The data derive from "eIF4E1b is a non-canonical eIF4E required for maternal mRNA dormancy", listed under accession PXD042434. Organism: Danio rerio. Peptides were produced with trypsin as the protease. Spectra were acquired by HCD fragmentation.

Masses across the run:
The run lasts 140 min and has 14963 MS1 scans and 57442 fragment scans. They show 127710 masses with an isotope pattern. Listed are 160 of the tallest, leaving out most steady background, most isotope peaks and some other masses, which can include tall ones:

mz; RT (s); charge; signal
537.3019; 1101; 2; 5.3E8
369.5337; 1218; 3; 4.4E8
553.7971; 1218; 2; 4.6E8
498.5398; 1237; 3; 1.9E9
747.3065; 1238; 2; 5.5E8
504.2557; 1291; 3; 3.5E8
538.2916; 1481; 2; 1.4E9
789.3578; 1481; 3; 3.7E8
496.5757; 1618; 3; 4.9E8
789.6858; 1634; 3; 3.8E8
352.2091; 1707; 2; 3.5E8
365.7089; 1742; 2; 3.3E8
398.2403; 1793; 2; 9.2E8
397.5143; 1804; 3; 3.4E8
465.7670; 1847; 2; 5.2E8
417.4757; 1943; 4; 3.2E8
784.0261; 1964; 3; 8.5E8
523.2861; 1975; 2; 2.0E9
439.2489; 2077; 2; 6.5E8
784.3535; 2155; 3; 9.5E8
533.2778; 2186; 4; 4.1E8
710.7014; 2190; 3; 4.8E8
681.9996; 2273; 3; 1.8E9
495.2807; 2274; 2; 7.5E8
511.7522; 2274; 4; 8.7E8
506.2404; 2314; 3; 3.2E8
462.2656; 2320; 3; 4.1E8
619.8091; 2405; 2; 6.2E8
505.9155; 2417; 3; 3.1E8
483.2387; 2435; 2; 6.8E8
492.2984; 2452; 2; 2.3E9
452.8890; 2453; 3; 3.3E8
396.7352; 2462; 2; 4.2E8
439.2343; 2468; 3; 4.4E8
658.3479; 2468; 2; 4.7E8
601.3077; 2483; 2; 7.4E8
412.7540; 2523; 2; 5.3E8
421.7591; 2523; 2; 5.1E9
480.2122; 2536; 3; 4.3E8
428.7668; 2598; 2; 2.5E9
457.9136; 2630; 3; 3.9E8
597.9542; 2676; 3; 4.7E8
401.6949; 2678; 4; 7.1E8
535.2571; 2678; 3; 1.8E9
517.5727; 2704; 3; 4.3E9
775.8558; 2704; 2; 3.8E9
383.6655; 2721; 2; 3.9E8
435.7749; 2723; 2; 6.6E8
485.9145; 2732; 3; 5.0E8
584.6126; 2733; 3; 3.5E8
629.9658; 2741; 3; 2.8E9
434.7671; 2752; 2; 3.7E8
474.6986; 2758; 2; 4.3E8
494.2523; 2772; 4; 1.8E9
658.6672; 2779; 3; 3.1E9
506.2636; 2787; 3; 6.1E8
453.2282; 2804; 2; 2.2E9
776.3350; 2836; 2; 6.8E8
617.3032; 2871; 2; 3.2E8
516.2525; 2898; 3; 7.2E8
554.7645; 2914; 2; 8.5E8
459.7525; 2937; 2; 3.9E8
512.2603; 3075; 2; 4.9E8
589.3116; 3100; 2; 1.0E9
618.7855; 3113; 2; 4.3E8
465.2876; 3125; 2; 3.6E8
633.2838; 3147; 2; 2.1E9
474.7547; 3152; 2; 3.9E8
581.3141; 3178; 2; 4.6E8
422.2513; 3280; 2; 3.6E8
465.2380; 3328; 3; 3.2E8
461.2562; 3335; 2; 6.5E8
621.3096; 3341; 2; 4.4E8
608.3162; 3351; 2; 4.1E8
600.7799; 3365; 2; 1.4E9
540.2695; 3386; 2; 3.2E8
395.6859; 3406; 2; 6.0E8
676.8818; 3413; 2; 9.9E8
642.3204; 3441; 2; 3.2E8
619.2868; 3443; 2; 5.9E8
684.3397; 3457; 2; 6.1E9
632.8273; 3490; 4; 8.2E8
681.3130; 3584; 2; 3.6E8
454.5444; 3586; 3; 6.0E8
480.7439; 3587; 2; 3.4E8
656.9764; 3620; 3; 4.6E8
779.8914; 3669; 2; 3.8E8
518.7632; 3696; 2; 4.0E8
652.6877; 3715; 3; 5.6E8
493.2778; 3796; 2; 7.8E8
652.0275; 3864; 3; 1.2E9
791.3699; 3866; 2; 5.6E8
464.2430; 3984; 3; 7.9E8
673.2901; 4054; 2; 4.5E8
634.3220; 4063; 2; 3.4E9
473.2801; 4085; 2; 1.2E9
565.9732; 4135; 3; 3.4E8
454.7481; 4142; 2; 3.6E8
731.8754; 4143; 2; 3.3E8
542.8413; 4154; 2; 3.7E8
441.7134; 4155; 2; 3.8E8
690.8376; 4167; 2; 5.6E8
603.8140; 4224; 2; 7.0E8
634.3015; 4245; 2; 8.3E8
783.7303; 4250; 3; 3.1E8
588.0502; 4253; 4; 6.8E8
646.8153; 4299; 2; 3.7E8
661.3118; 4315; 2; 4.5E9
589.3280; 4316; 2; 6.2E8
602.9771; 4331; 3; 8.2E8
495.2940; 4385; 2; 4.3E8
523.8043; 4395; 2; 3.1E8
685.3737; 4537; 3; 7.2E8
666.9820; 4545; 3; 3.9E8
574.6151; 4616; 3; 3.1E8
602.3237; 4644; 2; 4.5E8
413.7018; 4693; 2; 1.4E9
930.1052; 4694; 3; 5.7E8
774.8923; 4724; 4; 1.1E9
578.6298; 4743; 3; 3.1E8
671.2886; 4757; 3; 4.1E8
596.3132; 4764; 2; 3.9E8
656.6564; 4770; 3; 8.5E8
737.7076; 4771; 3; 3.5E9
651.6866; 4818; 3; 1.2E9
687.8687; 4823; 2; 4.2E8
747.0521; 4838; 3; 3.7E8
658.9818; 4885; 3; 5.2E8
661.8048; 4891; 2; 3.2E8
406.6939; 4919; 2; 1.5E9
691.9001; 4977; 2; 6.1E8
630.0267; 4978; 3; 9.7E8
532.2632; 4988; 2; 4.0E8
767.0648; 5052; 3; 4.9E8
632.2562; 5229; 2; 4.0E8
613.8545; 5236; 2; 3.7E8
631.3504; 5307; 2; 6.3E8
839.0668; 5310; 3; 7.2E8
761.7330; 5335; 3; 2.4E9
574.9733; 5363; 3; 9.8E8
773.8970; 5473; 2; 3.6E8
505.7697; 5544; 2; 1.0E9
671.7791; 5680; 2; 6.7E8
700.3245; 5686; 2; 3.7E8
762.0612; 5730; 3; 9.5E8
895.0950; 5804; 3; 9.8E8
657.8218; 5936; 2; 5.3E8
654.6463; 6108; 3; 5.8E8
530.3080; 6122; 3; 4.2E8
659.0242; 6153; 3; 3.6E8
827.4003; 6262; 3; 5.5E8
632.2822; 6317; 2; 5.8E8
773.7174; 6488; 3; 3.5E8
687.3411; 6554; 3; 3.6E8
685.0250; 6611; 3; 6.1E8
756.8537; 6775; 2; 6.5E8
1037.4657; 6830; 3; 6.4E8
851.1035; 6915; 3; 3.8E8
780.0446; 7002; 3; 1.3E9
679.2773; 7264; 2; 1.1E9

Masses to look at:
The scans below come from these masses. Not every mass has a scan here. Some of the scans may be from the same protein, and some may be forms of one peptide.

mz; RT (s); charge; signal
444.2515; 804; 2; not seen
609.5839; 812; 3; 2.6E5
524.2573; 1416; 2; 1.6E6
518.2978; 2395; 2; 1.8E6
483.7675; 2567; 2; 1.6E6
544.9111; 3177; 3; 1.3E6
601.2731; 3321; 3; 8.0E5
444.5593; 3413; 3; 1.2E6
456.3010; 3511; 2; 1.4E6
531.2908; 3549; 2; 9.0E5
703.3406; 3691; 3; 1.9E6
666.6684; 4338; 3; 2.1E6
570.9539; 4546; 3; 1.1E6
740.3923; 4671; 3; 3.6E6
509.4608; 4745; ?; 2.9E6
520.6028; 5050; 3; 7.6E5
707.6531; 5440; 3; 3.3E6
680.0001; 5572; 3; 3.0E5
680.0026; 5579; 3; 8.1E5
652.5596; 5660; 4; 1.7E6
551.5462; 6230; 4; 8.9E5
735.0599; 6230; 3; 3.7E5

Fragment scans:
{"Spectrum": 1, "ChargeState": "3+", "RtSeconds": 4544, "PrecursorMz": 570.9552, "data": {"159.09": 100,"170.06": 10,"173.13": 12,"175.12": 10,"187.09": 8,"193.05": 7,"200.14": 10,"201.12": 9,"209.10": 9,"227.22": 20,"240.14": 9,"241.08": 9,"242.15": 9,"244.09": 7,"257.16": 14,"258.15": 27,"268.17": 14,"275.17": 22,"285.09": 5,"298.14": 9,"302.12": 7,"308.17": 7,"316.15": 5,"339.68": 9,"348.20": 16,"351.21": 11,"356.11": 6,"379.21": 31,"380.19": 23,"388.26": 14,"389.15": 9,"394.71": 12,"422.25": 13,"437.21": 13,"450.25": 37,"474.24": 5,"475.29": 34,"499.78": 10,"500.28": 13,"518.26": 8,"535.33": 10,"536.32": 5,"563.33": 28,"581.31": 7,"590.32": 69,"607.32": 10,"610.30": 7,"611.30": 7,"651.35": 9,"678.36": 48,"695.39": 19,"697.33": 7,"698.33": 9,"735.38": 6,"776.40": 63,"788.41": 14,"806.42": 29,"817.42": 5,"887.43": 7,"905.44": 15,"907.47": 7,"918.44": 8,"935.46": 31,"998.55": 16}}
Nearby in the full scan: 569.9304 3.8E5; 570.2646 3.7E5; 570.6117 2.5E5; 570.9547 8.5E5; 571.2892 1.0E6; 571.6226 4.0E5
Marked peaks:
- 159.09: Imm-W
- 173.13: int(SL-CO)
- 201.12: int(SL)
- 209.10: int(HA)
- 242.15: b3
- 244.09: int(DQ)
- 257.16: y2-H2O
- 258.15: y2-NH3
- 275.17: y2
- 298.14: int(DSL-H2O)
- 302.12: int(WD)
- 308.17: int(GLH)
- 316.15: int(DSL)
- 339.68: b7²⁺
- 351.21: a4
- 379.21: b4
- 380.19: y6-NH3²⁺
- 388.26: y3
- 389.15: int(WDS)
- 394.71: b8-H2O²⁺
- 422.25: a5
- 437.21: int(HALD)
- 450.25: b5
- 475.29: y4
- 535.33: a6
- 563.33: b6
- 590.32: y5
- 678.36: b7
- 776.40: y6
- 788.41: b8-H2O
- 806.42: b8
- 887.43: y7-H2O
- 905.44: y7
- 907.47: a9
- 918.44: b9-NH3
- 935.46: b9
Putative peptide: AGLHALDQEWDSLQK (prob. 99%)
From: Desmoplakin-A isoform 1 (dspa, A0AB13A9N6)

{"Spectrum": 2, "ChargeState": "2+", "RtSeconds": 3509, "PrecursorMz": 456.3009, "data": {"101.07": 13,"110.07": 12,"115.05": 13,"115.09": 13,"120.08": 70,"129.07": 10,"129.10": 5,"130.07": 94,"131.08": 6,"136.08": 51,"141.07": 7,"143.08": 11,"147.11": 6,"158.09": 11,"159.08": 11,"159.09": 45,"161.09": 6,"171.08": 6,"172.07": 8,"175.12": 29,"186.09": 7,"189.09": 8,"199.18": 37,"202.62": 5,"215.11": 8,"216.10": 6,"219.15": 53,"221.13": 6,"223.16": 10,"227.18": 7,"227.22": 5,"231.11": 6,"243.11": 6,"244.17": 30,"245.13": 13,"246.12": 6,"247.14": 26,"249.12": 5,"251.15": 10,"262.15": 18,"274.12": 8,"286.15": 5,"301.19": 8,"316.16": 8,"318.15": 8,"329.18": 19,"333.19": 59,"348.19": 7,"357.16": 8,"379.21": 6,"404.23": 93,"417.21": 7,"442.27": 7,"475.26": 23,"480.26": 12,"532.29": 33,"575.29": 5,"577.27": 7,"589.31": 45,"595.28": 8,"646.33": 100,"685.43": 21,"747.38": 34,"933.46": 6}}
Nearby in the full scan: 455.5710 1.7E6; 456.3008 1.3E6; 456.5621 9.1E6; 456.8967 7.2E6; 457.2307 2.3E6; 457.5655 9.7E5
Marked peaks:
- 129.10: y1-H2O
- 147.11: y1
- 199.18: a2
- 227.18: b2
- 244.17: y2
- 442.27: b5
- 685.43: y7
Putative peptide: IISAGLIPK (prob. 90%)
From: Importin subunit alpha-1 isoform X1 (kpna2, A0AC58IL99)
Another precursor seems to contribute: VFTSWTGGGAAASR, 3+, precursor 456.56. Ions: y1 175.12, b2 247.14, y2 262.15, y3 333.19, b3 348.19, y4 404.23, y5 475.26, y6 532.29, y7 589.31, y8 646.33, y9 747.38, y10 933.46

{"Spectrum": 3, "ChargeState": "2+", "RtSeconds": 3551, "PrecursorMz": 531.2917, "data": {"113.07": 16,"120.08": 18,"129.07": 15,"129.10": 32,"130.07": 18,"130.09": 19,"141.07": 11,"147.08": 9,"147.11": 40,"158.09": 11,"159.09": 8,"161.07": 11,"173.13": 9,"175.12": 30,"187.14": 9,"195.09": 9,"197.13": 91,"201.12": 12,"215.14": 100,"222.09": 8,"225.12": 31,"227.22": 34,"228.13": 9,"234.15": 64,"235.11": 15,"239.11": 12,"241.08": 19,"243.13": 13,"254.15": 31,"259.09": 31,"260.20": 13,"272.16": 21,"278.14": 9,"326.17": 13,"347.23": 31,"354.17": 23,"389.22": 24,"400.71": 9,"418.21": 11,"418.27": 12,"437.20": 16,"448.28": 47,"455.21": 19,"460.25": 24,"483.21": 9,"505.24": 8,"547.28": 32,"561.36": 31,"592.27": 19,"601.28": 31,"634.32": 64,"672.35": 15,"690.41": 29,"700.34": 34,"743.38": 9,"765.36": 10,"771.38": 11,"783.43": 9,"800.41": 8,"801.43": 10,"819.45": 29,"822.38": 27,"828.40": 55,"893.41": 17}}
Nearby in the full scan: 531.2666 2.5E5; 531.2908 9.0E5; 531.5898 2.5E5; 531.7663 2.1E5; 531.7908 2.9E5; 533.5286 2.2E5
Marked peaks:
- 129.10: y1-H2O
- 130.09: y1-NH3
- 147.11: y1
- 215.14: a2
- 225.12: b2-H2O
- 234.15: y2
- 243.13: b2
- 347.23: y3
- 354.17: b3-H2O
- 448.28: y4
- 483.21: b4-H2O
- 561.36: y5
- 690.41: y6
- 801.43: y7-H2O
- 819.45: y7
Putative peptide: ELEELTLSK (prob. 99%)
From: Desmoplakin-A isoform 1 (dspa, A0AB13A9N6)

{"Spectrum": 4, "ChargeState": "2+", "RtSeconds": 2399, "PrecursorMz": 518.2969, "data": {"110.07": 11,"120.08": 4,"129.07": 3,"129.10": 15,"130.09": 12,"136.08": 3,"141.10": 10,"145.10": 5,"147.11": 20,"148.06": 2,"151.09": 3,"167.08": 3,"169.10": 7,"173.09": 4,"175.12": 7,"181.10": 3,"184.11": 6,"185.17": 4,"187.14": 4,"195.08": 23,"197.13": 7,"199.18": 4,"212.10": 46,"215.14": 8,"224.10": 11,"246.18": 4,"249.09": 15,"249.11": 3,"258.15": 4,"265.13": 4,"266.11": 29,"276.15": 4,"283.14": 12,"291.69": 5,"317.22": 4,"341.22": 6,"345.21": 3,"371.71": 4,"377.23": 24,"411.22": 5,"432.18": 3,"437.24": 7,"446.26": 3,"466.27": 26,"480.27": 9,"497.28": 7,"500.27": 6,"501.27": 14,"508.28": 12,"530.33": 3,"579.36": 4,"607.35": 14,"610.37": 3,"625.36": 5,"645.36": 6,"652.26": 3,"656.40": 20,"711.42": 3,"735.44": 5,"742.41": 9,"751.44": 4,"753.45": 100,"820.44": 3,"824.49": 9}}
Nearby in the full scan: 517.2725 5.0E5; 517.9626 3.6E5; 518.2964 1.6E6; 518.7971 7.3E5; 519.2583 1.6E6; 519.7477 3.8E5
Marked peaks:
- 129.10: y1-H2O
- 130.09: y1-NH3
- 141.10: int(PA-CO)
- 147.11: y1
- 169.10: int(PA)
- 184.11: a2
- 195.08: b2-NH3
- 212.10: b2
- 246.18: y2
- 265.13: b3-H2O
- 266.11: b3-NH3
- 283.14: b3
- 317.22: y3
- 377.23: y7²⁺
- 411.22: int(PLEA)
- 437.24: int(PPLE)
- 446.26: y4
- 508.28: int(PPLEA)
- 607.35: int(PPLEAV)
- 656.40: y6
- 735.44: y7-H2O
- 753.45: y7
- 824.49: y8
Putative peptide: NPAPPLEAVK (prob. 99%)
From: Importin subunit alpha-1 isoform X1 (kpna2, A0AC58IL99)

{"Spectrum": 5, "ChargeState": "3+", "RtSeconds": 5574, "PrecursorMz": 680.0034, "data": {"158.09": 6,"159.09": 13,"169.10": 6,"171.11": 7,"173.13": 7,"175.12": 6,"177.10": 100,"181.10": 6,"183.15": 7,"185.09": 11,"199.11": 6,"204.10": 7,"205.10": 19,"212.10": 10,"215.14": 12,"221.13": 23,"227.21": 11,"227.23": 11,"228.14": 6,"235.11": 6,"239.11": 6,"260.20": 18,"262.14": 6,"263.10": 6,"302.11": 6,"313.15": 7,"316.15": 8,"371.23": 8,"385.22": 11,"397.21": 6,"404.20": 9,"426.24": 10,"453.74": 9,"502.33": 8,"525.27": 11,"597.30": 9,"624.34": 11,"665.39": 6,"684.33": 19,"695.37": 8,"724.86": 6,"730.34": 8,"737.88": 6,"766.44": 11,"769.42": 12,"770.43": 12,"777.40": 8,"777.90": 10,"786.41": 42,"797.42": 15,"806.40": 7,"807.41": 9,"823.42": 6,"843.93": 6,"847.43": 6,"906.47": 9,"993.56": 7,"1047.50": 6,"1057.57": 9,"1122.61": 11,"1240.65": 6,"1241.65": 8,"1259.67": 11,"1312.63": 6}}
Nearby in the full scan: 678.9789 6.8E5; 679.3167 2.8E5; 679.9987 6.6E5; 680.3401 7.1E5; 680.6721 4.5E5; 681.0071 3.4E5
Marked peaks:
- 177.10: a2
- 205.10: b2
- 260.20: y2
- 313.15: int(PNT)
- 371.23: y3-H2O
- 502.33: y4
- 665.39: y5
- 737.88: y12²⁺
- 766.44: y6
- 777.40: y13-H2O²⁺
- 777.90: y13-NH3²⁺
- 786.41: y13²⁺
- 843.93: y14²⁺
- 993.56: y8
- 1122.61: y9
- 1241.65: y10-H2O
- 1259.67: y10
Putative peptide: GFFDPNTHENLTYLELK (prob. 99%)
From: Desmoplakin-A isoform 1 (dspa, A0AB13A9N6)
Another precursor seems to contribute: RLDPDSIPSPIQVIEDDK, 3+, precursor 679.69. Ions: y2 262.14, b3 385.22, b5 597.30, b6 684.33, b7 797.42, y11 1240.65

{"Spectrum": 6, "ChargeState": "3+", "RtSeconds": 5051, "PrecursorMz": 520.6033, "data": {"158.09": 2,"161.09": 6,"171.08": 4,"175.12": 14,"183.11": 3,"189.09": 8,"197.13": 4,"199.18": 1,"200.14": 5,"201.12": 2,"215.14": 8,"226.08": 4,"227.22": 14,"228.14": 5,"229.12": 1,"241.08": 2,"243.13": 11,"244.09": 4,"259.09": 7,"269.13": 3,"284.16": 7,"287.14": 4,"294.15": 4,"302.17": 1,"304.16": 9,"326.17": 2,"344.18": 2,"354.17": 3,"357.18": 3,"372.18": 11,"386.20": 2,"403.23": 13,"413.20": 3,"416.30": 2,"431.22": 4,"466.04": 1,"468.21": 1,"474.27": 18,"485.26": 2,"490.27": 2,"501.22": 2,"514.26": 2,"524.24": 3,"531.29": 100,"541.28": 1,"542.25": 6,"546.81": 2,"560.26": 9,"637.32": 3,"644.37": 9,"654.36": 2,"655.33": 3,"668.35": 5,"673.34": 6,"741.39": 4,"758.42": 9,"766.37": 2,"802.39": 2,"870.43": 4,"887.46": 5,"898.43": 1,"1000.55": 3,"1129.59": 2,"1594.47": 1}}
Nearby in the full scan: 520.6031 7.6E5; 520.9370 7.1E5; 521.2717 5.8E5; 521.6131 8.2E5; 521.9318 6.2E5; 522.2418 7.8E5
Marked peaks:
- 158.09: y1-NH3
- 161.09: a2
- 171.08: b2-H2O
- 175.12: y1
- 189.09: b2
- 197.13: int(TL-H2O)
- 200.14: int(NI-CO)
- 201.12: int(VE-CO)
- 215.14: int(TL)
- 226.08: int(EN-H2O)
- 228.14: int(NI)
- 229.12: int(VE)
- 241.08: int(EE-H2O)
- 243.13: int(LE)
- 244.09: int(EN)
- 259.09: int(EE)
- 284.16: b3-H2O
- 287.14: y2-NH3
- 302.17: b3
- 304.16: y2
- 326.17: int(TLE-H2O)
- 344.18: int(TLE)
- 354.17: int(LEE-H2O)
- 357.18: int(IEN)
- 372.18: int(LEE)
- 386.20: y3-NH3
- 403.23: y3
- 413.20: b4-H2O
- 431.22: b4
- 474.27: y4
- 485.26: int(LEEI)
- 501.22: int(EEIE)
- 514.26: y5-NH3
- 531.29: y5
- 542.25: b5-H2O
- 560.26: b5
- 644.37: y6
- 655.33: b6-H2O
- 673.34: b6
- 741.39: y7-NH3
- 758.42: y7
- 802.39: b7
- 870.43: y8-NH3
- 887.46: y8
- 1000.55: y9
- 1129.59: y10
Putative peptide: STLEEIENIGAVER (prob. 99%)
From: Proline-, glutamic acid- and leucine-rich protein 1 (pelp1, A0AA52KV99)

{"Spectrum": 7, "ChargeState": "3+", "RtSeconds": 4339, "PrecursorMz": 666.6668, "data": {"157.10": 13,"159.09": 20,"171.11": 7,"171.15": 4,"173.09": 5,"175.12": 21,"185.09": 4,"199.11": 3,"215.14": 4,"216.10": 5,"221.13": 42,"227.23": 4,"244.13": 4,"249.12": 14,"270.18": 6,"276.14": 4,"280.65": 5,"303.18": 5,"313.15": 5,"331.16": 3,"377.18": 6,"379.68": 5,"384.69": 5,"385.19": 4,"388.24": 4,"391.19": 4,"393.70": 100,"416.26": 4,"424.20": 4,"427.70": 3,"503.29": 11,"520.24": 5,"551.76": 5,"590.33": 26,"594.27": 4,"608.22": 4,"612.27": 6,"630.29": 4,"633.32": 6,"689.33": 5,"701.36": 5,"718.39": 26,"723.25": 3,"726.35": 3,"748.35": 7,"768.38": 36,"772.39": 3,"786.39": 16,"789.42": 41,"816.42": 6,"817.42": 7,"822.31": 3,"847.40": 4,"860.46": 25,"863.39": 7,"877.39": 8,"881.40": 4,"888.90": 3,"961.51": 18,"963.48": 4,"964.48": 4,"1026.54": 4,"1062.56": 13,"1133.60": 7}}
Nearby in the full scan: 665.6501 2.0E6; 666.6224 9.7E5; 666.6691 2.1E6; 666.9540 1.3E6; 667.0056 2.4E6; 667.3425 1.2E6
Marked peaks:
- 173.09: int(AT)
- 175.12: y1
- 216.10: int(QS)
- 221.13: a2
- 244.13: int(AAT)
- 249.12: b2
- 276.14: int(FQ)
- 303.18: y2
- 331.16: int(SAAT)
- 377.18: b3
- 416.26: y3
- 503.29: y4
- 590.33: y5
- 689.33: b7-H2O
- 701.36: y6-NH3
- 718.39: y6
- 772.39: y7-NH3
- 789.42: y7
- 847.40: b9-H2O
- 860.46: y8
- 961.51: y9
- 1062.56: y10
- 1133.60: y11
Putative peptide: TFQSAATSAATTAAQSSLQR (prob. 99%)
From: Secretory carrier-associated membrane protein (scamp2, Q7ZV08)
Another precursor seems to contribute: ELEGHISDLQEDLESER, 3+, precursor 666.98. Ions: y3 391.19, y4 520.24, y5 633.32, y6 748.35, y7 877.39, b8 881.40

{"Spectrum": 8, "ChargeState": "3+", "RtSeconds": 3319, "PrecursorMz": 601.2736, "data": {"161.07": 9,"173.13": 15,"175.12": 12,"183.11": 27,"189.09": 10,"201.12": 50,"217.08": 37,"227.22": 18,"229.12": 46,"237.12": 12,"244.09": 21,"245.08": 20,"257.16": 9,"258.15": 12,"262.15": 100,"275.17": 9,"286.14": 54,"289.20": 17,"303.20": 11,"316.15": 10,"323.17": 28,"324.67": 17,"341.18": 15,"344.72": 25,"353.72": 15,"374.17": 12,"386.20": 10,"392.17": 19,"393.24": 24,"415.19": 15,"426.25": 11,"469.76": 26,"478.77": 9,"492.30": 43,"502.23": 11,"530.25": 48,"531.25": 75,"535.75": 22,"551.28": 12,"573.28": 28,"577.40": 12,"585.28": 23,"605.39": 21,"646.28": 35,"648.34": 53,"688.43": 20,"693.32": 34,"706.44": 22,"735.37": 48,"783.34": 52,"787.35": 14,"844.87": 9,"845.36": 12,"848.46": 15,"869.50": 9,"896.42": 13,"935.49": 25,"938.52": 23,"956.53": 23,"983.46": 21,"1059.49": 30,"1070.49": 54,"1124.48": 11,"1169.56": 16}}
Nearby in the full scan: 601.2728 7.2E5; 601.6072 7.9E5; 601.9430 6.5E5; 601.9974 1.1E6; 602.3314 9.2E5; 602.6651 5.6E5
Marked peaks:
- 175.12: y1
- 189.09: int(SE-CO)
- 201.12: a2
- 217.08: int(SE)
- 229.12: b2
- 258.15: a3
- 262.15: y2
- 286.14: b3
- 316.15: int(SEV)
- 392.17: y7²⁺
- 531.25: y5
- 535.75: y10²⁺
- 585.28: y11²⁺
- 646.28: y6
- 693.32: y13²⁺
- 783.34: y7
- 787.35: y15²⁺
- 844.87: y16²⁺
- 845.36: y16²⁺+i
- 896.42: y8
- 983.46: y9
- 1070.49: y10
- 1169.56: y11
Putative peptide: LDGMSEVSSLHDGPDSR (prob. 99%)
From: Lipolysis-stimulated lipoprotein receptor (lsr, A0A0R4IPT5)
Another precursor seems to contribute: VRHVITYSISPFEQK, 3+, precursor 602.00. Ions: y2 275.17, b3 393.24, b4 492.30, y4 551.28, b5 605.39, y5 648.34, b6 706.44, y6 735.37, y7 848.46, b7 869.50, y8 935.49, b8 956.53

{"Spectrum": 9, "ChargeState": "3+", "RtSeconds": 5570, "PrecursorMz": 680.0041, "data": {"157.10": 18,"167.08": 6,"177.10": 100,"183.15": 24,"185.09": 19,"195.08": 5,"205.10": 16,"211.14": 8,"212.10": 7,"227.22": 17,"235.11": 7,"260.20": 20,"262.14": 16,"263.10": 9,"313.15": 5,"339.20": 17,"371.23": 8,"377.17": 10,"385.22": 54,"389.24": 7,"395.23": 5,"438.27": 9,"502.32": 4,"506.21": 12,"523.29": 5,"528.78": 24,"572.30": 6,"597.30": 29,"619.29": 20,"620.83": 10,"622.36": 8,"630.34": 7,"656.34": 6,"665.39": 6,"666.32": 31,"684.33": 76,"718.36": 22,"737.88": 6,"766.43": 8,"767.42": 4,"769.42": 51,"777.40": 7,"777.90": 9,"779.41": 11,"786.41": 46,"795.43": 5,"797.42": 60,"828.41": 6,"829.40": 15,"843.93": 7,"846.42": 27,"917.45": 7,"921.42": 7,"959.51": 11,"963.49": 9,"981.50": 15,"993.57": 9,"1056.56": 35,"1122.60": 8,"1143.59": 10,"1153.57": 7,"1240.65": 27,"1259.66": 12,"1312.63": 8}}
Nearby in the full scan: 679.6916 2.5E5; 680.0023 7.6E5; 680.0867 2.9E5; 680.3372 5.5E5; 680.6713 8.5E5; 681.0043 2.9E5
Same precursor as scan 5 and at about the same time. The peaks in common include that scan's y5, y6, y8, y9, y10, y12²⁺, y13²⁺ and y14²⁺.
Marked peaks:
- 177.10: a2
- 205.10: b2
- 260.20: y2
- 313.15: int(PNT)
- 371.23: y3-H2O
- 389.24: y3
- 502.32: y4
- 630.34: y10²⁺
- 665.39: y5
- 737.88: y12²⁺
- 766.43: y6
- 777.40: y13-H2O²⁺
- 777.90: y13-NH3²⁺
- 786.41: y13²⁺
- 843.93: y14²⁺
- 917.45: y15²⁺
- 993.57: y8
- 1122.60: y9
- 1259.66: y10
Putative peptide: GFFDPNTHENLTYLELK (prob. 99%)
From: Desmoplakin-A isoform 1 (dspa, A0AB13A9N6)
Another precursor seems to contribute: RLDPDSIPSPIQVIEDDK, 3+, precursor 679.69. Ions: y2 262.14, y3 377.17, b3 385.22, y4 506.21, b5 597.30, y5 619.29, b6 684.33, y6 718.36, b7 797.42, y7 846.42, y8 959.51, b9 981.50, y9 1056.56, y10 1143.59, y11 1240.65

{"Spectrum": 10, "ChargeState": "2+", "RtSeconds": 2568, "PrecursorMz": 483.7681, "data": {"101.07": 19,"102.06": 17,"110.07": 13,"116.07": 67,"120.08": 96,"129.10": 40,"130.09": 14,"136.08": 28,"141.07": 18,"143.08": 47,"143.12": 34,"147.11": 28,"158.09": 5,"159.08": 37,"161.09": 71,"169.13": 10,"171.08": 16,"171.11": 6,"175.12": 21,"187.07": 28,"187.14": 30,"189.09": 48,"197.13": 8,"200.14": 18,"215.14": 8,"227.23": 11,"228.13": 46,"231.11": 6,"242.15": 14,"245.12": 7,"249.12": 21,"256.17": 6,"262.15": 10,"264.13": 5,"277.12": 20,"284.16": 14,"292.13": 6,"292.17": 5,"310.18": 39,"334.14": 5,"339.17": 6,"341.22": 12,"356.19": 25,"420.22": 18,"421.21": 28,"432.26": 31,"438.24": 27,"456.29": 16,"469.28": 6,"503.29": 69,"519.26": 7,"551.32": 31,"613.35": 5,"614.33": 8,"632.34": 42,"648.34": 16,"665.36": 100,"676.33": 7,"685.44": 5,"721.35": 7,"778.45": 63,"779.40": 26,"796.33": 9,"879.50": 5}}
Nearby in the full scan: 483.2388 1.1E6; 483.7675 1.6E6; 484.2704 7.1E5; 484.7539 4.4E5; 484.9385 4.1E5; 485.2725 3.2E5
Marked peaks:
- 101.07: Imm-Q
- 129.10: y1-H2O
- 130.09: y1-NH3
- 136.08: Imm-Y
- 147.11: y1
- 161.09: a2
- 171.08: b2-H2O
- 189.09: b2
- 284.16: b3-H2O
- 292.17: y2-H2O
- 310.18: y2
- 341.22: int(INI)
- 356.19: int(NIQ)
- 420.22: y3-H2O
- 421.21: y3-NH3
- 438.24: y3
- 469.28: int(INIQ)
- 519.26: int(NIQY)
- 551.32: y4
- 648.34: y5-NH3
- 665.36: y5
- 778.45: y6
- 879.50: y7
Putative peptide: STINIQYK (prob. 99%)
From: Replication factor A protein 2 (rpa2, Q504I6)
Another precursor seems to contribute: GEFEAGISR, 2+, precursor 483.24. Ions: y1 175.12, b2 187.07, y2 262.15, b3 334.14, y4 432.26, y5 503.29, y6 632.34

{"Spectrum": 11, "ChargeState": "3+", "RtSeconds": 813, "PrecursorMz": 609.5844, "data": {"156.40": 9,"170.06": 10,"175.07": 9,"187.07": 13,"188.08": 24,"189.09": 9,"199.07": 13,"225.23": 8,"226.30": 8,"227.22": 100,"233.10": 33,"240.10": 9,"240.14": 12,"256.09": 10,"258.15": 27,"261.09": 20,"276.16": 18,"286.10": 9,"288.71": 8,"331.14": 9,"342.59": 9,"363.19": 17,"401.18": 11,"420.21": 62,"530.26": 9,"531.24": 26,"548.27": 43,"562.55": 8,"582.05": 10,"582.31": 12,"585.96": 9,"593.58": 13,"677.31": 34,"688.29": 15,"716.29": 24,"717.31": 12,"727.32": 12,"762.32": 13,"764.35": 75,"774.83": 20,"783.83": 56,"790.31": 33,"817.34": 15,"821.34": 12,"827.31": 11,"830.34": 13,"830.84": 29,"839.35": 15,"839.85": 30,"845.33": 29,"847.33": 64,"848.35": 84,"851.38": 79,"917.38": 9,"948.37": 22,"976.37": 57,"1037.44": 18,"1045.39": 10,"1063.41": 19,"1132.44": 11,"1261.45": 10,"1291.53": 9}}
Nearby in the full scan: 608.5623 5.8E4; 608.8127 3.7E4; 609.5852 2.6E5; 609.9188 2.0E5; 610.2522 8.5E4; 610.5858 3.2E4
Marked peaks:
- 175.07: int(SS)
- 187.07: int(EG)
- 233.10: a2
- 258.15: y2-H2O
- 261.09: b2
- 276.16: y2
- 331.14: b5²⁺
- 363.19: y3
- 401.18: int(EDR)
- 420.21: y4
- 530.26: y5-H2O
- 531.24: y5-NH3
- 548.27: y5
- 677.31: y6
- 717.31: y13-H2O²⁺
- 762.32: a6
- 764.35: y7
- 774.83: y14-H2O²⁺
- 783.83: y14²⁺
- 790.31: b6
- 839.35: y15-H2O²⁺
- 847.33: b7
- 848.35: y15²⁺
- 851.38: y8
- 948.37: a8
- 976.37: b8
- 1037.44: y10
- 1045.39: b9-H2O
- 1063.41: b9
- 1132.44: b10-H2O
Putative peptide: MEDREEGESSEQGSEK (prob. 99%)
From: Proline-, glutamic acid- and leucine-rich protein 1 (pelp1, A0AA52KV99)

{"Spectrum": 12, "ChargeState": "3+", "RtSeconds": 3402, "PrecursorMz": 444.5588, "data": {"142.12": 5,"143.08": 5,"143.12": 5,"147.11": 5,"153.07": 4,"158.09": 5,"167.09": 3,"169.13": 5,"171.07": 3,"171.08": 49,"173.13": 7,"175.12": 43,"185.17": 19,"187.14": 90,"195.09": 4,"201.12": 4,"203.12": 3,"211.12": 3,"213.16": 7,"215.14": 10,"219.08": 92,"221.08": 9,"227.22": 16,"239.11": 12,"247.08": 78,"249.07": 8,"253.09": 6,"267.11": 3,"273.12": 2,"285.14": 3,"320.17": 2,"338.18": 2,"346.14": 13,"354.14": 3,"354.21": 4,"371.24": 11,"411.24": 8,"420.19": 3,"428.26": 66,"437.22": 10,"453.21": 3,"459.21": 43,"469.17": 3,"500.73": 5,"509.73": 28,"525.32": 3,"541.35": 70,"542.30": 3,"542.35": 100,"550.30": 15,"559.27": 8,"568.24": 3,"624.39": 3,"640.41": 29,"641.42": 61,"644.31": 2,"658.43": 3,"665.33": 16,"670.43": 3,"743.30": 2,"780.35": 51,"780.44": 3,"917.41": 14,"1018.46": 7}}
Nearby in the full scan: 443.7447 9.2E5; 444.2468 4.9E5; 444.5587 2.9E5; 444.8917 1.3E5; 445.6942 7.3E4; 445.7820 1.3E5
Marked peaks:
- 158.09: y1-NH3
- 175.12: y1
- 187.14: a2
- 215.14: b2
- 273.12: y2-NH3
- 320.17: int(VTH-H2O)
- 338.18: int(VTH)
- 354.14: int(THD)
- 420.19: y3-NH3
- 437.22: y3
- 453.21: int(VTHD)
- 459.21: y7²⁺
- 469.17: int(THDD)
- 500.73: y8-H2O²⁺
- 509.73: y8²⁺
- 550.30: y4
- 559.27: y9²⁺
- 665.33: y5
- 780.35: y6
- 917.41: y7
- 1018.46: y8
Putative peptide: TLVTHDDIFDR (prob. 99%)
From: Evolutionarily conserved signaling intermediate in Toll pathway, mitochondrial (ecsit, Q08CK1)

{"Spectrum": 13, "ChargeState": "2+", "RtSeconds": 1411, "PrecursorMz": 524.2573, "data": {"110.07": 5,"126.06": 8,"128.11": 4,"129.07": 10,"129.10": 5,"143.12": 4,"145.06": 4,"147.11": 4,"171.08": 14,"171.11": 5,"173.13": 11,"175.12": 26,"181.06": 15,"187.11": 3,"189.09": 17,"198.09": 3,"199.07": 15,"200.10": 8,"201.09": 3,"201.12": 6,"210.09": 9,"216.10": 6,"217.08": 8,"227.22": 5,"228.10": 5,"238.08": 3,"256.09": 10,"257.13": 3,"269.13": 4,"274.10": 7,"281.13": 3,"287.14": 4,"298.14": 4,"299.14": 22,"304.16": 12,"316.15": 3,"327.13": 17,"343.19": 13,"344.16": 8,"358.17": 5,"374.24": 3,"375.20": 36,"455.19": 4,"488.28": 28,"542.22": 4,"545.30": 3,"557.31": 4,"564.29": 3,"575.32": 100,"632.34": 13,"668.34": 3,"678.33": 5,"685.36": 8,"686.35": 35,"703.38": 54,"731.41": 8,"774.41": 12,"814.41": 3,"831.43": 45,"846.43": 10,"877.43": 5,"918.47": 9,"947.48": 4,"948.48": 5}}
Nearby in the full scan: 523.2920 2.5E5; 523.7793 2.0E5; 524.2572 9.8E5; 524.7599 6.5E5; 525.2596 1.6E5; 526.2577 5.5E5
Marked peaks: none made
Putative peptide: not identified

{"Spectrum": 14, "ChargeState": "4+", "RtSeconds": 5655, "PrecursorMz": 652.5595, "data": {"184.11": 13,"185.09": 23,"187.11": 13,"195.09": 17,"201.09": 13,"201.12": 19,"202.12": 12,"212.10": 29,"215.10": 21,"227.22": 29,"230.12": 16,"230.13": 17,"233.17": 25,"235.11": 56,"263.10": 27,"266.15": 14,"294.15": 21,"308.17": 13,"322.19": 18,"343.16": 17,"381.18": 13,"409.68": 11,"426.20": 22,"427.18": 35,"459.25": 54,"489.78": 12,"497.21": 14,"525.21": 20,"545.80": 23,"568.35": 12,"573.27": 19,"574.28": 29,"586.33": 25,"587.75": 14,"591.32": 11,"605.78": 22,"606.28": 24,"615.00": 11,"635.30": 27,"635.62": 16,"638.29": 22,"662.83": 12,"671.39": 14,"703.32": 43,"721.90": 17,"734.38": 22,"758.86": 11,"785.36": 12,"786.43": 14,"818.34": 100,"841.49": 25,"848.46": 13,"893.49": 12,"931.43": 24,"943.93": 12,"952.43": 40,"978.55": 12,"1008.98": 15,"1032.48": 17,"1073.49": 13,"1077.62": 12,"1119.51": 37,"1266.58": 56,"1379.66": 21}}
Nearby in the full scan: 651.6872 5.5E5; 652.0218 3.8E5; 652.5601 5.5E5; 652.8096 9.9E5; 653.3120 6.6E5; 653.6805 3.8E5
Marked peaks:
- 187.11: int(VD-CO)
- 195.09: int(GH)
- 201.12: int(TV)
- 202.12: a2
- 212.10: b2-H2O
- 215.10: int(VD)
- 230.12: b2
- 230.13: y3²⁺
- 235.11: y5³⁺
- 263.10: int(DF)
- 308.17: int(GHI)
- 322.19: y2
- 343.16: y5-H2O²⁺
- 409.68: y6²⁺
- 426.20: b4-H2O
- 427.18: b4-NH3
- 459.25: y3
- 573.27: b5-H2O
- 574.28: y4
- 605.78: b11-H2O²⁺
- 606.28: y15³⁺
- 703.32: y5
- 758.86: y12²⁺
- 818.34: y6
- 931.43: y7
- 943.93: y16-NH3²⁺
- 952.43: y16²⁺
- 1008.98: y17²⁺
- 1032.48: y8
- 1073.49: b10-H2O
- 1119.51: y9
- 1266.58: y10
- 1379.66: y11
Putative peptide: QTVDFLSNEGHIFSTIDEDHFR (prob. 99%)
From: Replication factor A protein 2 (rpa2, Q504I6)

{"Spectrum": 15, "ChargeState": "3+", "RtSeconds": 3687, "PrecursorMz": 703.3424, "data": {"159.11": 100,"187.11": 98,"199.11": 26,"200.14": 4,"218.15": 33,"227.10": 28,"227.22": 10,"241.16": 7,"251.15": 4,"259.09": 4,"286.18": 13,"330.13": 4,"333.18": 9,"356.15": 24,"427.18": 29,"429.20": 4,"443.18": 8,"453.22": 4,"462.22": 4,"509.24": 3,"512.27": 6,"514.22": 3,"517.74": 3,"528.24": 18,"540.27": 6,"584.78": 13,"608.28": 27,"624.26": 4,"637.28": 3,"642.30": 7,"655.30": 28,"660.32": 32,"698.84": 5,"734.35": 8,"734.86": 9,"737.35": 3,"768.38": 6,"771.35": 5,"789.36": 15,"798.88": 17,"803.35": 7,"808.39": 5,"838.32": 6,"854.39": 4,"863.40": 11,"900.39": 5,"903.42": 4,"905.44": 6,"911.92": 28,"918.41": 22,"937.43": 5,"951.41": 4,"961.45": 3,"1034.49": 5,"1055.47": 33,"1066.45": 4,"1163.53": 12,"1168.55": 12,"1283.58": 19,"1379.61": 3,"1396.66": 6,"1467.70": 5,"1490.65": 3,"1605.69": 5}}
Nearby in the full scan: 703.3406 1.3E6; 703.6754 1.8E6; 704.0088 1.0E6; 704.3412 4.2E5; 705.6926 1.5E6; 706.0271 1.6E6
Marked peaks:
- 159.11: a2
- 187.11: b2
- 199.11: int(PT)
- 200.14: y2-H2O
- 218.15: y2
- 227.10: int(PE)
- 251.15: int(IH)
- 259.09: int(EE)
- 286.18: b3
- 330.13: int(EEA)
- 333.18: y3
- 356.15: int(PEE)
- 427.18: int(PEEA)
- 429.20: int(EAID)
- 443.18: int(PTED)
- 462.22: y4
- 509.24: int(IHEE)
- 512.27: b5
- 514.22: int(PTEDA)
- 528.24: y9²⁺
- 540.27: int(PEEAI)
- 584.78: y10²⁺
- 608.28: y16³⁺
- 642.30: y11²⁺
- 655.30: int(PEEAID)
- 660.32: y6
- 698.84: y12²⁺
- 734.35: y13²⁺
- 734.86: y13²⁺+i
- 771.35: y7-H2O
- 789.36: y7
- 798.88: y14²⁺
- 854.39: y15-H2O²⁺
- 863.40: y15²⁺
- 900.39: y8-H2O
- 911.92: y16²⁺
- 918.41: y8
- 961.45: y17²⁺
- 1055.47: y9
- 1168.55: y10
- 1283.58: y11
- 1396.66: y12
- 1467.70: y13
Putative peptide: SVVPEEAIDIHEEPTEDAK (prob. 99%)
From: Coiled-coil domain-containing protein 86 (ccdc86, A2BG55)

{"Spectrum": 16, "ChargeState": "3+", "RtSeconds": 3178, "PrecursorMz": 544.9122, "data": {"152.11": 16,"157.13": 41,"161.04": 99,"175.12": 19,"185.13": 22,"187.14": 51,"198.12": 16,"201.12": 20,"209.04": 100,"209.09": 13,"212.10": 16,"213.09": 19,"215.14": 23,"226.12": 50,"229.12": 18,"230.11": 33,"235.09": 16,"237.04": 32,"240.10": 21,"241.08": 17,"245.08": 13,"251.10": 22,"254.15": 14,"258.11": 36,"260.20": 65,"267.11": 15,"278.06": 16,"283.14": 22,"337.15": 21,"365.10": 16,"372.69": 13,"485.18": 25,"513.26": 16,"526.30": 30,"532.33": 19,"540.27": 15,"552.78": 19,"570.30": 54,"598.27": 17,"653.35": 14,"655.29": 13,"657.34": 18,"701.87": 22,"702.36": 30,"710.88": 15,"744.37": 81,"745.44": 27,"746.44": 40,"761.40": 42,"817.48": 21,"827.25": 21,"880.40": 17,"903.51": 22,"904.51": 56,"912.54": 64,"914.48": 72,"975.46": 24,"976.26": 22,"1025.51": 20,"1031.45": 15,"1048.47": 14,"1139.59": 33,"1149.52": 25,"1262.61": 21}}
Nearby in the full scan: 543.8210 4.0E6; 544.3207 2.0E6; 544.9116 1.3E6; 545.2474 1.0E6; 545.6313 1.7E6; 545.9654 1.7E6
Marked peaks:
- 209.04: a2
- 237.04: b2
- 260.20: y2
- 283.14: int(PQG)
- 365.10: b3
- 372.69: y6²⁺
- 485.18: int(SMHE)
- 513.26: y9-NH3²⁺
- 526.30: y4
- 570.30: y10²⁺
- 657.34: y5
- 744.37: y6
- 914.48: y8
- 1025.51: y9-NH3
- 1139.59: y10
Putative peptide: SC[+45.9877]QEPQGISMHELK (prob. 90%)
From: Replication factor A protein 2 (rpa2, Q504I6)

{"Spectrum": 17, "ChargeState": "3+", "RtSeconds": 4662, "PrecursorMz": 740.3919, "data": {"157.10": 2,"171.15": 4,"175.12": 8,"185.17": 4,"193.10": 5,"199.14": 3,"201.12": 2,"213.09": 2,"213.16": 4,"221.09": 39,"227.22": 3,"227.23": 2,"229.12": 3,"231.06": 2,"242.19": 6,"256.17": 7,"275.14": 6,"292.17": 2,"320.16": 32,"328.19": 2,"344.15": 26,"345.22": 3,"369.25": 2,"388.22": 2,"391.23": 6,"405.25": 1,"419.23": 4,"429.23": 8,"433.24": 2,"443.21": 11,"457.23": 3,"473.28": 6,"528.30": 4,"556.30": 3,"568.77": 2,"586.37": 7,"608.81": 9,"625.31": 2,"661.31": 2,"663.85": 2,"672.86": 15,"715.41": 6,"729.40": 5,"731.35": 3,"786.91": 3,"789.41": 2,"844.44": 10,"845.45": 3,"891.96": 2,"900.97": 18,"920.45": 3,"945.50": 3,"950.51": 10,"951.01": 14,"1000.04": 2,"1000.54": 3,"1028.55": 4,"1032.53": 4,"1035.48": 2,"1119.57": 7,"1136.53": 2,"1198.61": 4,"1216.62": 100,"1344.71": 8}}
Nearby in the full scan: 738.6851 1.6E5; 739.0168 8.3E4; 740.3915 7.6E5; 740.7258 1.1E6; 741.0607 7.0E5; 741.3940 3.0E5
Marked peaks:
- 157.10: int(GV)
- 171.15: int(VV-CO)
- 175.12: y1
- 185.17: int(VL-CO)
- 193.10: a2
- 199.14: int(VV)
- 201.12: int(LD-CO)
- 213.16: int(VL)
- 221.09: b2
- 229.12: int(LD)
- 231.06: int(DD)
- 242.19: int(IK)
- 256.17: int(GVV)
- 292.17: a3
- 320.16: b3
- 328.19: int(VLD)
- 344.15: int(LDD)
- 345.22: y3
- 369.25: int(GVVL)
- 391.23: a4
- 419.23: b4
- 443.21: int(VLDD)
- 457.23: int(LDDI)
- 473.28: y4
- 586.37: y5
- 608.81: y11²⁺
- 663.85: y12-H2O²⁺
- 672.86: y12²⁺
- 715.41: y6
- 729.40: y13²⁺
- 786.91: y14²⁺
- 891.96: y16-H2O²⁺
- 900.97: y16²⁺
- 945.50: y8
- 950.51: y17²⁺
- 951.01: y17²⁺+i
- 1000.04: y18²⁺
- 1000.54: y18²⁺+i
- 1028.55: y19²⁺
- 1032.53: y9
- 1119.57: y10
- 1198.61: y11-H2O
- 1216.62: y11
- 1344.71: y12
Putative peptide: YGVVLDDIKPSSTEELQAVR (prob. 99%)
From: Coatomer subunit epsilon (cope, Q5U3E8)

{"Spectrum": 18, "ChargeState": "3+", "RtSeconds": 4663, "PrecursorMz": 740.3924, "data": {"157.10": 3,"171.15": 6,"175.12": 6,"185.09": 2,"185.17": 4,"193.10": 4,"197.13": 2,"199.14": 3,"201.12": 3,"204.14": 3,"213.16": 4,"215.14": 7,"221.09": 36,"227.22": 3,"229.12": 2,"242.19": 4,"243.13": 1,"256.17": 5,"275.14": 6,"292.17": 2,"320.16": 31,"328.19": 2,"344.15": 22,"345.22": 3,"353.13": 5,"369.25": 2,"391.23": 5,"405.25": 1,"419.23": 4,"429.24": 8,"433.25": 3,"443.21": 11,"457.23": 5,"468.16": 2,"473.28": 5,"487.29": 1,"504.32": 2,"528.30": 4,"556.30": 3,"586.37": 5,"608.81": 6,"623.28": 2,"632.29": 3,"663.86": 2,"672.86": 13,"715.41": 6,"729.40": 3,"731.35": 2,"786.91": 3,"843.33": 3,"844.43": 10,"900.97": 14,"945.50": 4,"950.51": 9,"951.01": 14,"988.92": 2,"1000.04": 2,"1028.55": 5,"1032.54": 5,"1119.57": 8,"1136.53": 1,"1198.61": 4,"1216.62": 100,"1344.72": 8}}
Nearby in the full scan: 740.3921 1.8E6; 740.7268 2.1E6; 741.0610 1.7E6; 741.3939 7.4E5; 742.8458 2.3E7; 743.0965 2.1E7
The same precursor as scan 17 and at about the same time. The peaks in common include scan 17's y12, y12²⁺, y13²⁺, y14²⁺, y16²⁺, y17²⁺, y18²⁺ and y19²⁺.
Marked peaks:
- 157.10: int(GV)
- 171.15: int(VV-CO)
- 175.12: y1
- 185.09: int(PS)
- 185.17: int(VL-CO)
- 193.10: a2
- 199.14: int(VV)
- 201.12: int(LD-CO)
- 213.16: int(VL)
- 215.14: int(EL-CO)
- 221.09: b2
- 229.12: int(LD)
- 242.19: int(IK)
- 243.13: int(EL)
- 256.17: int(GVV)
- 292.17: a3
- 320.16: b3
- 328.19: int(VLD)
- 344.15: int(LDD)
- 345.22: y3
- 369.25: int(GVVL)
- 391.23: a4
- 419.23: b4
- 443.21: int(VLDD)
- 457.23: int(LDDI)
- 473.28: y4
- 586.37: y5
- 608.81: y11²⁺
- 663.86: y12-H2O²⁺
- 672.86: y12²⁺
- 715.41: y6
- 729.40: y13²⁺
- 786.91: y14²⁺
- 844.43: y15²⁺
- 900.97: y16²⁺
- 945.50: y8
- 950.51: y17²⁺
- 951.01: y17²⁺+i
- 1000.04: y18²⁺
- 1028.55: y19²⁺
- 1032.54: y9
- 1119.57: y10
- 1198.61: y11-H2O
- 1216.62: y11
- 1344.72: y12
Putative peptide: YGVVLDDIKPSSTEELQAVR (prob. 99%)
From: Coatomer subunit epsilon (cope, Q5U3E8)

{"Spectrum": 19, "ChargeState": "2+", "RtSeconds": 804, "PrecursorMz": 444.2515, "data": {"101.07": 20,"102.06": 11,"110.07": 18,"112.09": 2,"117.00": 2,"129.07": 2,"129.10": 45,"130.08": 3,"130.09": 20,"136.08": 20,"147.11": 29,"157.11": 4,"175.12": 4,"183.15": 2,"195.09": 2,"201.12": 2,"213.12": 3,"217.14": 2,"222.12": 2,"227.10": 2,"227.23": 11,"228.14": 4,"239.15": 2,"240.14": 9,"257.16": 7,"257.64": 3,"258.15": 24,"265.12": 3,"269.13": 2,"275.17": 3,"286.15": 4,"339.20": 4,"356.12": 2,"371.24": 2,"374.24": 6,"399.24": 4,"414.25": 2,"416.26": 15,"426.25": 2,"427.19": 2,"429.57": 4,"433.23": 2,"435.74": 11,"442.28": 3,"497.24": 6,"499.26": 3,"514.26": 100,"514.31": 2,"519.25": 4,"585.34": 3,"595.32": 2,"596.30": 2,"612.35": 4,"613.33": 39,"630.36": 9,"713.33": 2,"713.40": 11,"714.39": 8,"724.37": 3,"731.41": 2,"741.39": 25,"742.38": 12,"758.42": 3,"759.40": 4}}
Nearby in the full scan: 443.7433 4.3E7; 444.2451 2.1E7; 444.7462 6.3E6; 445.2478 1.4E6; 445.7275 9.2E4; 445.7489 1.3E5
Marked peaks:
- 101.07: Imm-Q
- 102.06: Imm-E
- 112.09: Imm-R-NH3
- 129.10: y1-H2O
- 130.09: y1-NH3
- 147.11: y1
- 228.14: int(VQ)
- 257.16: y2-H2O
- 257.64: b4²⁺
- 258.15: y2-NH3
- 269.13: b2-NH3
- 275.17: y2
- 286.15: b2
- 371.24: a3
- 374.24: y3
- 399.24: b3
- 435.74: parent-NH3²⁺
- 497.24: b4-NH3
- 514.26: b4
- 585.34: a5
- 595.32: b5-H2O
- 596.30: b5-NH3
- 613.33: b5
- 713.40: a6
- 724.37: b6-NH3
- 741.39: b6
Putative peptide: RELDVQK (prob. 99%)
From: Desmoplakin-A isoform 1 (dspa, A0AB13A9N6)

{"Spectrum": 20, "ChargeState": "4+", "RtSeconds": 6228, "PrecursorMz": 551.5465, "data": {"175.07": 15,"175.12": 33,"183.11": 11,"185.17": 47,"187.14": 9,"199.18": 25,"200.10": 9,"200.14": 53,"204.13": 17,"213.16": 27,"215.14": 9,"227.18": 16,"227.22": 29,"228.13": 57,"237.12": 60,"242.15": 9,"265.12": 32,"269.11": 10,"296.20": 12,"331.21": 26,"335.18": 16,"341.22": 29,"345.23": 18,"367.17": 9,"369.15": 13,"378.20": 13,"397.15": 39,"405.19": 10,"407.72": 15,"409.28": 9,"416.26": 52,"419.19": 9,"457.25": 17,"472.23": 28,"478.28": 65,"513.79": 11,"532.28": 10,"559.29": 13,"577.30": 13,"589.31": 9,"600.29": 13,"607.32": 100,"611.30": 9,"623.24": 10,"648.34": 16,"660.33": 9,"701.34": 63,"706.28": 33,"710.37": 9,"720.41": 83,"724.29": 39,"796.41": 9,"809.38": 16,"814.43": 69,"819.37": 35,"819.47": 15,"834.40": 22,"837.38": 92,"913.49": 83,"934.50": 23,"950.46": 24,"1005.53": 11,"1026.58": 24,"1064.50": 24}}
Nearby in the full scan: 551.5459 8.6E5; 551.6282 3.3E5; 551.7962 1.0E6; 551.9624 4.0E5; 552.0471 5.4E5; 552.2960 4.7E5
Marked peaks:
- 175.07: a2
- 204.13: y2
- 335.18: y3
- 341.22: int(LIN)
- 367.17: int(TQH)
- 369.15: a4
- 397.15: b4
- 407.72: y7²⁺
- 419.19: b8²⁺
- 457.25: y8²⁺
- 472.23: y4
- 513.79: y9²⁺
- 600.29: y5
- 623.24: b6
- 701.34: y6
- 706.28: b7-H2O
- 724.29: b7
- 796.41: y7-H2O
- 809.38: a8
- 814.43: y7
- 819.37: b8-H2O
- 837.38: b8
- 913.49: y8
- 950.46: b9
- 1026.58: y9
- 1064.50: b10
Putative peptide: DSGHPETLINLIVLTQHMGK (prob. 99%)
From: Coatomer subunit epsilon (cope, Q5U3E8)

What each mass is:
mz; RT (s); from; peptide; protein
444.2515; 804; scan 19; RELDVQK; dspa
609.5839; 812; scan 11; MEDREEGESSEQGSEK; pelp1
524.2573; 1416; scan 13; no label; -
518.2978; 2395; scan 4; NPAPPLEAVK; kpna2
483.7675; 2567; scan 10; STINIQYK; rpa2
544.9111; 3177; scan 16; SC[+45.9877]QEPQGISMHELK; rpa2
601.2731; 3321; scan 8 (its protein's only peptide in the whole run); LDGMSEVSSLHDGPDSR; lsr (rests on one peptide)
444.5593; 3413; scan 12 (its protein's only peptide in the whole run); TLVTHDDIFDR; ecsit (rests on one peptide)
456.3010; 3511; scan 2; IISAGLIPK; kpna2
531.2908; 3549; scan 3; ELEELTLSK; dspa
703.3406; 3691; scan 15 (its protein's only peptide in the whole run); SVVPEEAIDIHEEPTEDAK; ccdc86 (rests on one peptide)
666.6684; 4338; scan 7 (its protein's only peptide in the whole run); TFQSAATSAATTAAQSSLQR; scamp2 (rests on one peptide)
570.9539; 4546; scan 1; AGLHALDQEWDSLQK; dspa
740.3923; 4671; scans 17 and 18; YGVVLDDIKPSSTEELQAVR; cope
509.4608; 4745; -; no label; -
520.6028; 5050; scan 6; STLEEIENIGAVER; pelp1
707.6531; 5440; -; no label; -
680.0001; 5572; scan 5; GFFDPNTHENLTYLELK; dspa
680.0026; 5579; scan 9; GFFDPNTHENLTYLELK; dspa
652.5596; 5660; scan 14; QTVDFLSNEGHIFSTIDEDHFR; rpa2
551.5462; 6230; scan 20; DSGHPETLINLIVLTQHMGK; cope
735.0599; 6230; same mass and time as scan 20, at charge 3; DSGHPETLINLIVLTQHMGK; cope

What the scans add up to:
- Scans 1, 3, 5, 9 and 19: 4 peptides of Desmoplakin-A isoform 1 (dspa, A0AB13A9N6). These scans cover residues 259-273, 1187-1195, 1422-1428 and 2054-2070 of its 2502 residues.
- Scans 2 and 4: 2 peptides of Importin subunit alpha-1 isoform X1 (kpna2, A0AC58IL99). These scans cover residues 112-120 and 238-247 of its 525 residues.
- Scans 6 and 11: 2 peptides of Proline-, glutamic acid- and leucine-rich protein 1 (pelp1, A0AA52KV99). These scans cover residues 1027-1040 and 1165-1180 of its 1212 residues.
- Scans 10, 14 and 16: 3 peptides of Replication factor A protein 2 (rpa2, Q504I6). These scans cover residues 82-89, 218-231 and 244-265 of its 271 residues.
- Scans 17, 18 and 20: 2 peptides of Coatomer subunit epsilon (cope, Q5U3E8). These scans cover residues 58-77 and 238-257 of its 300 residues.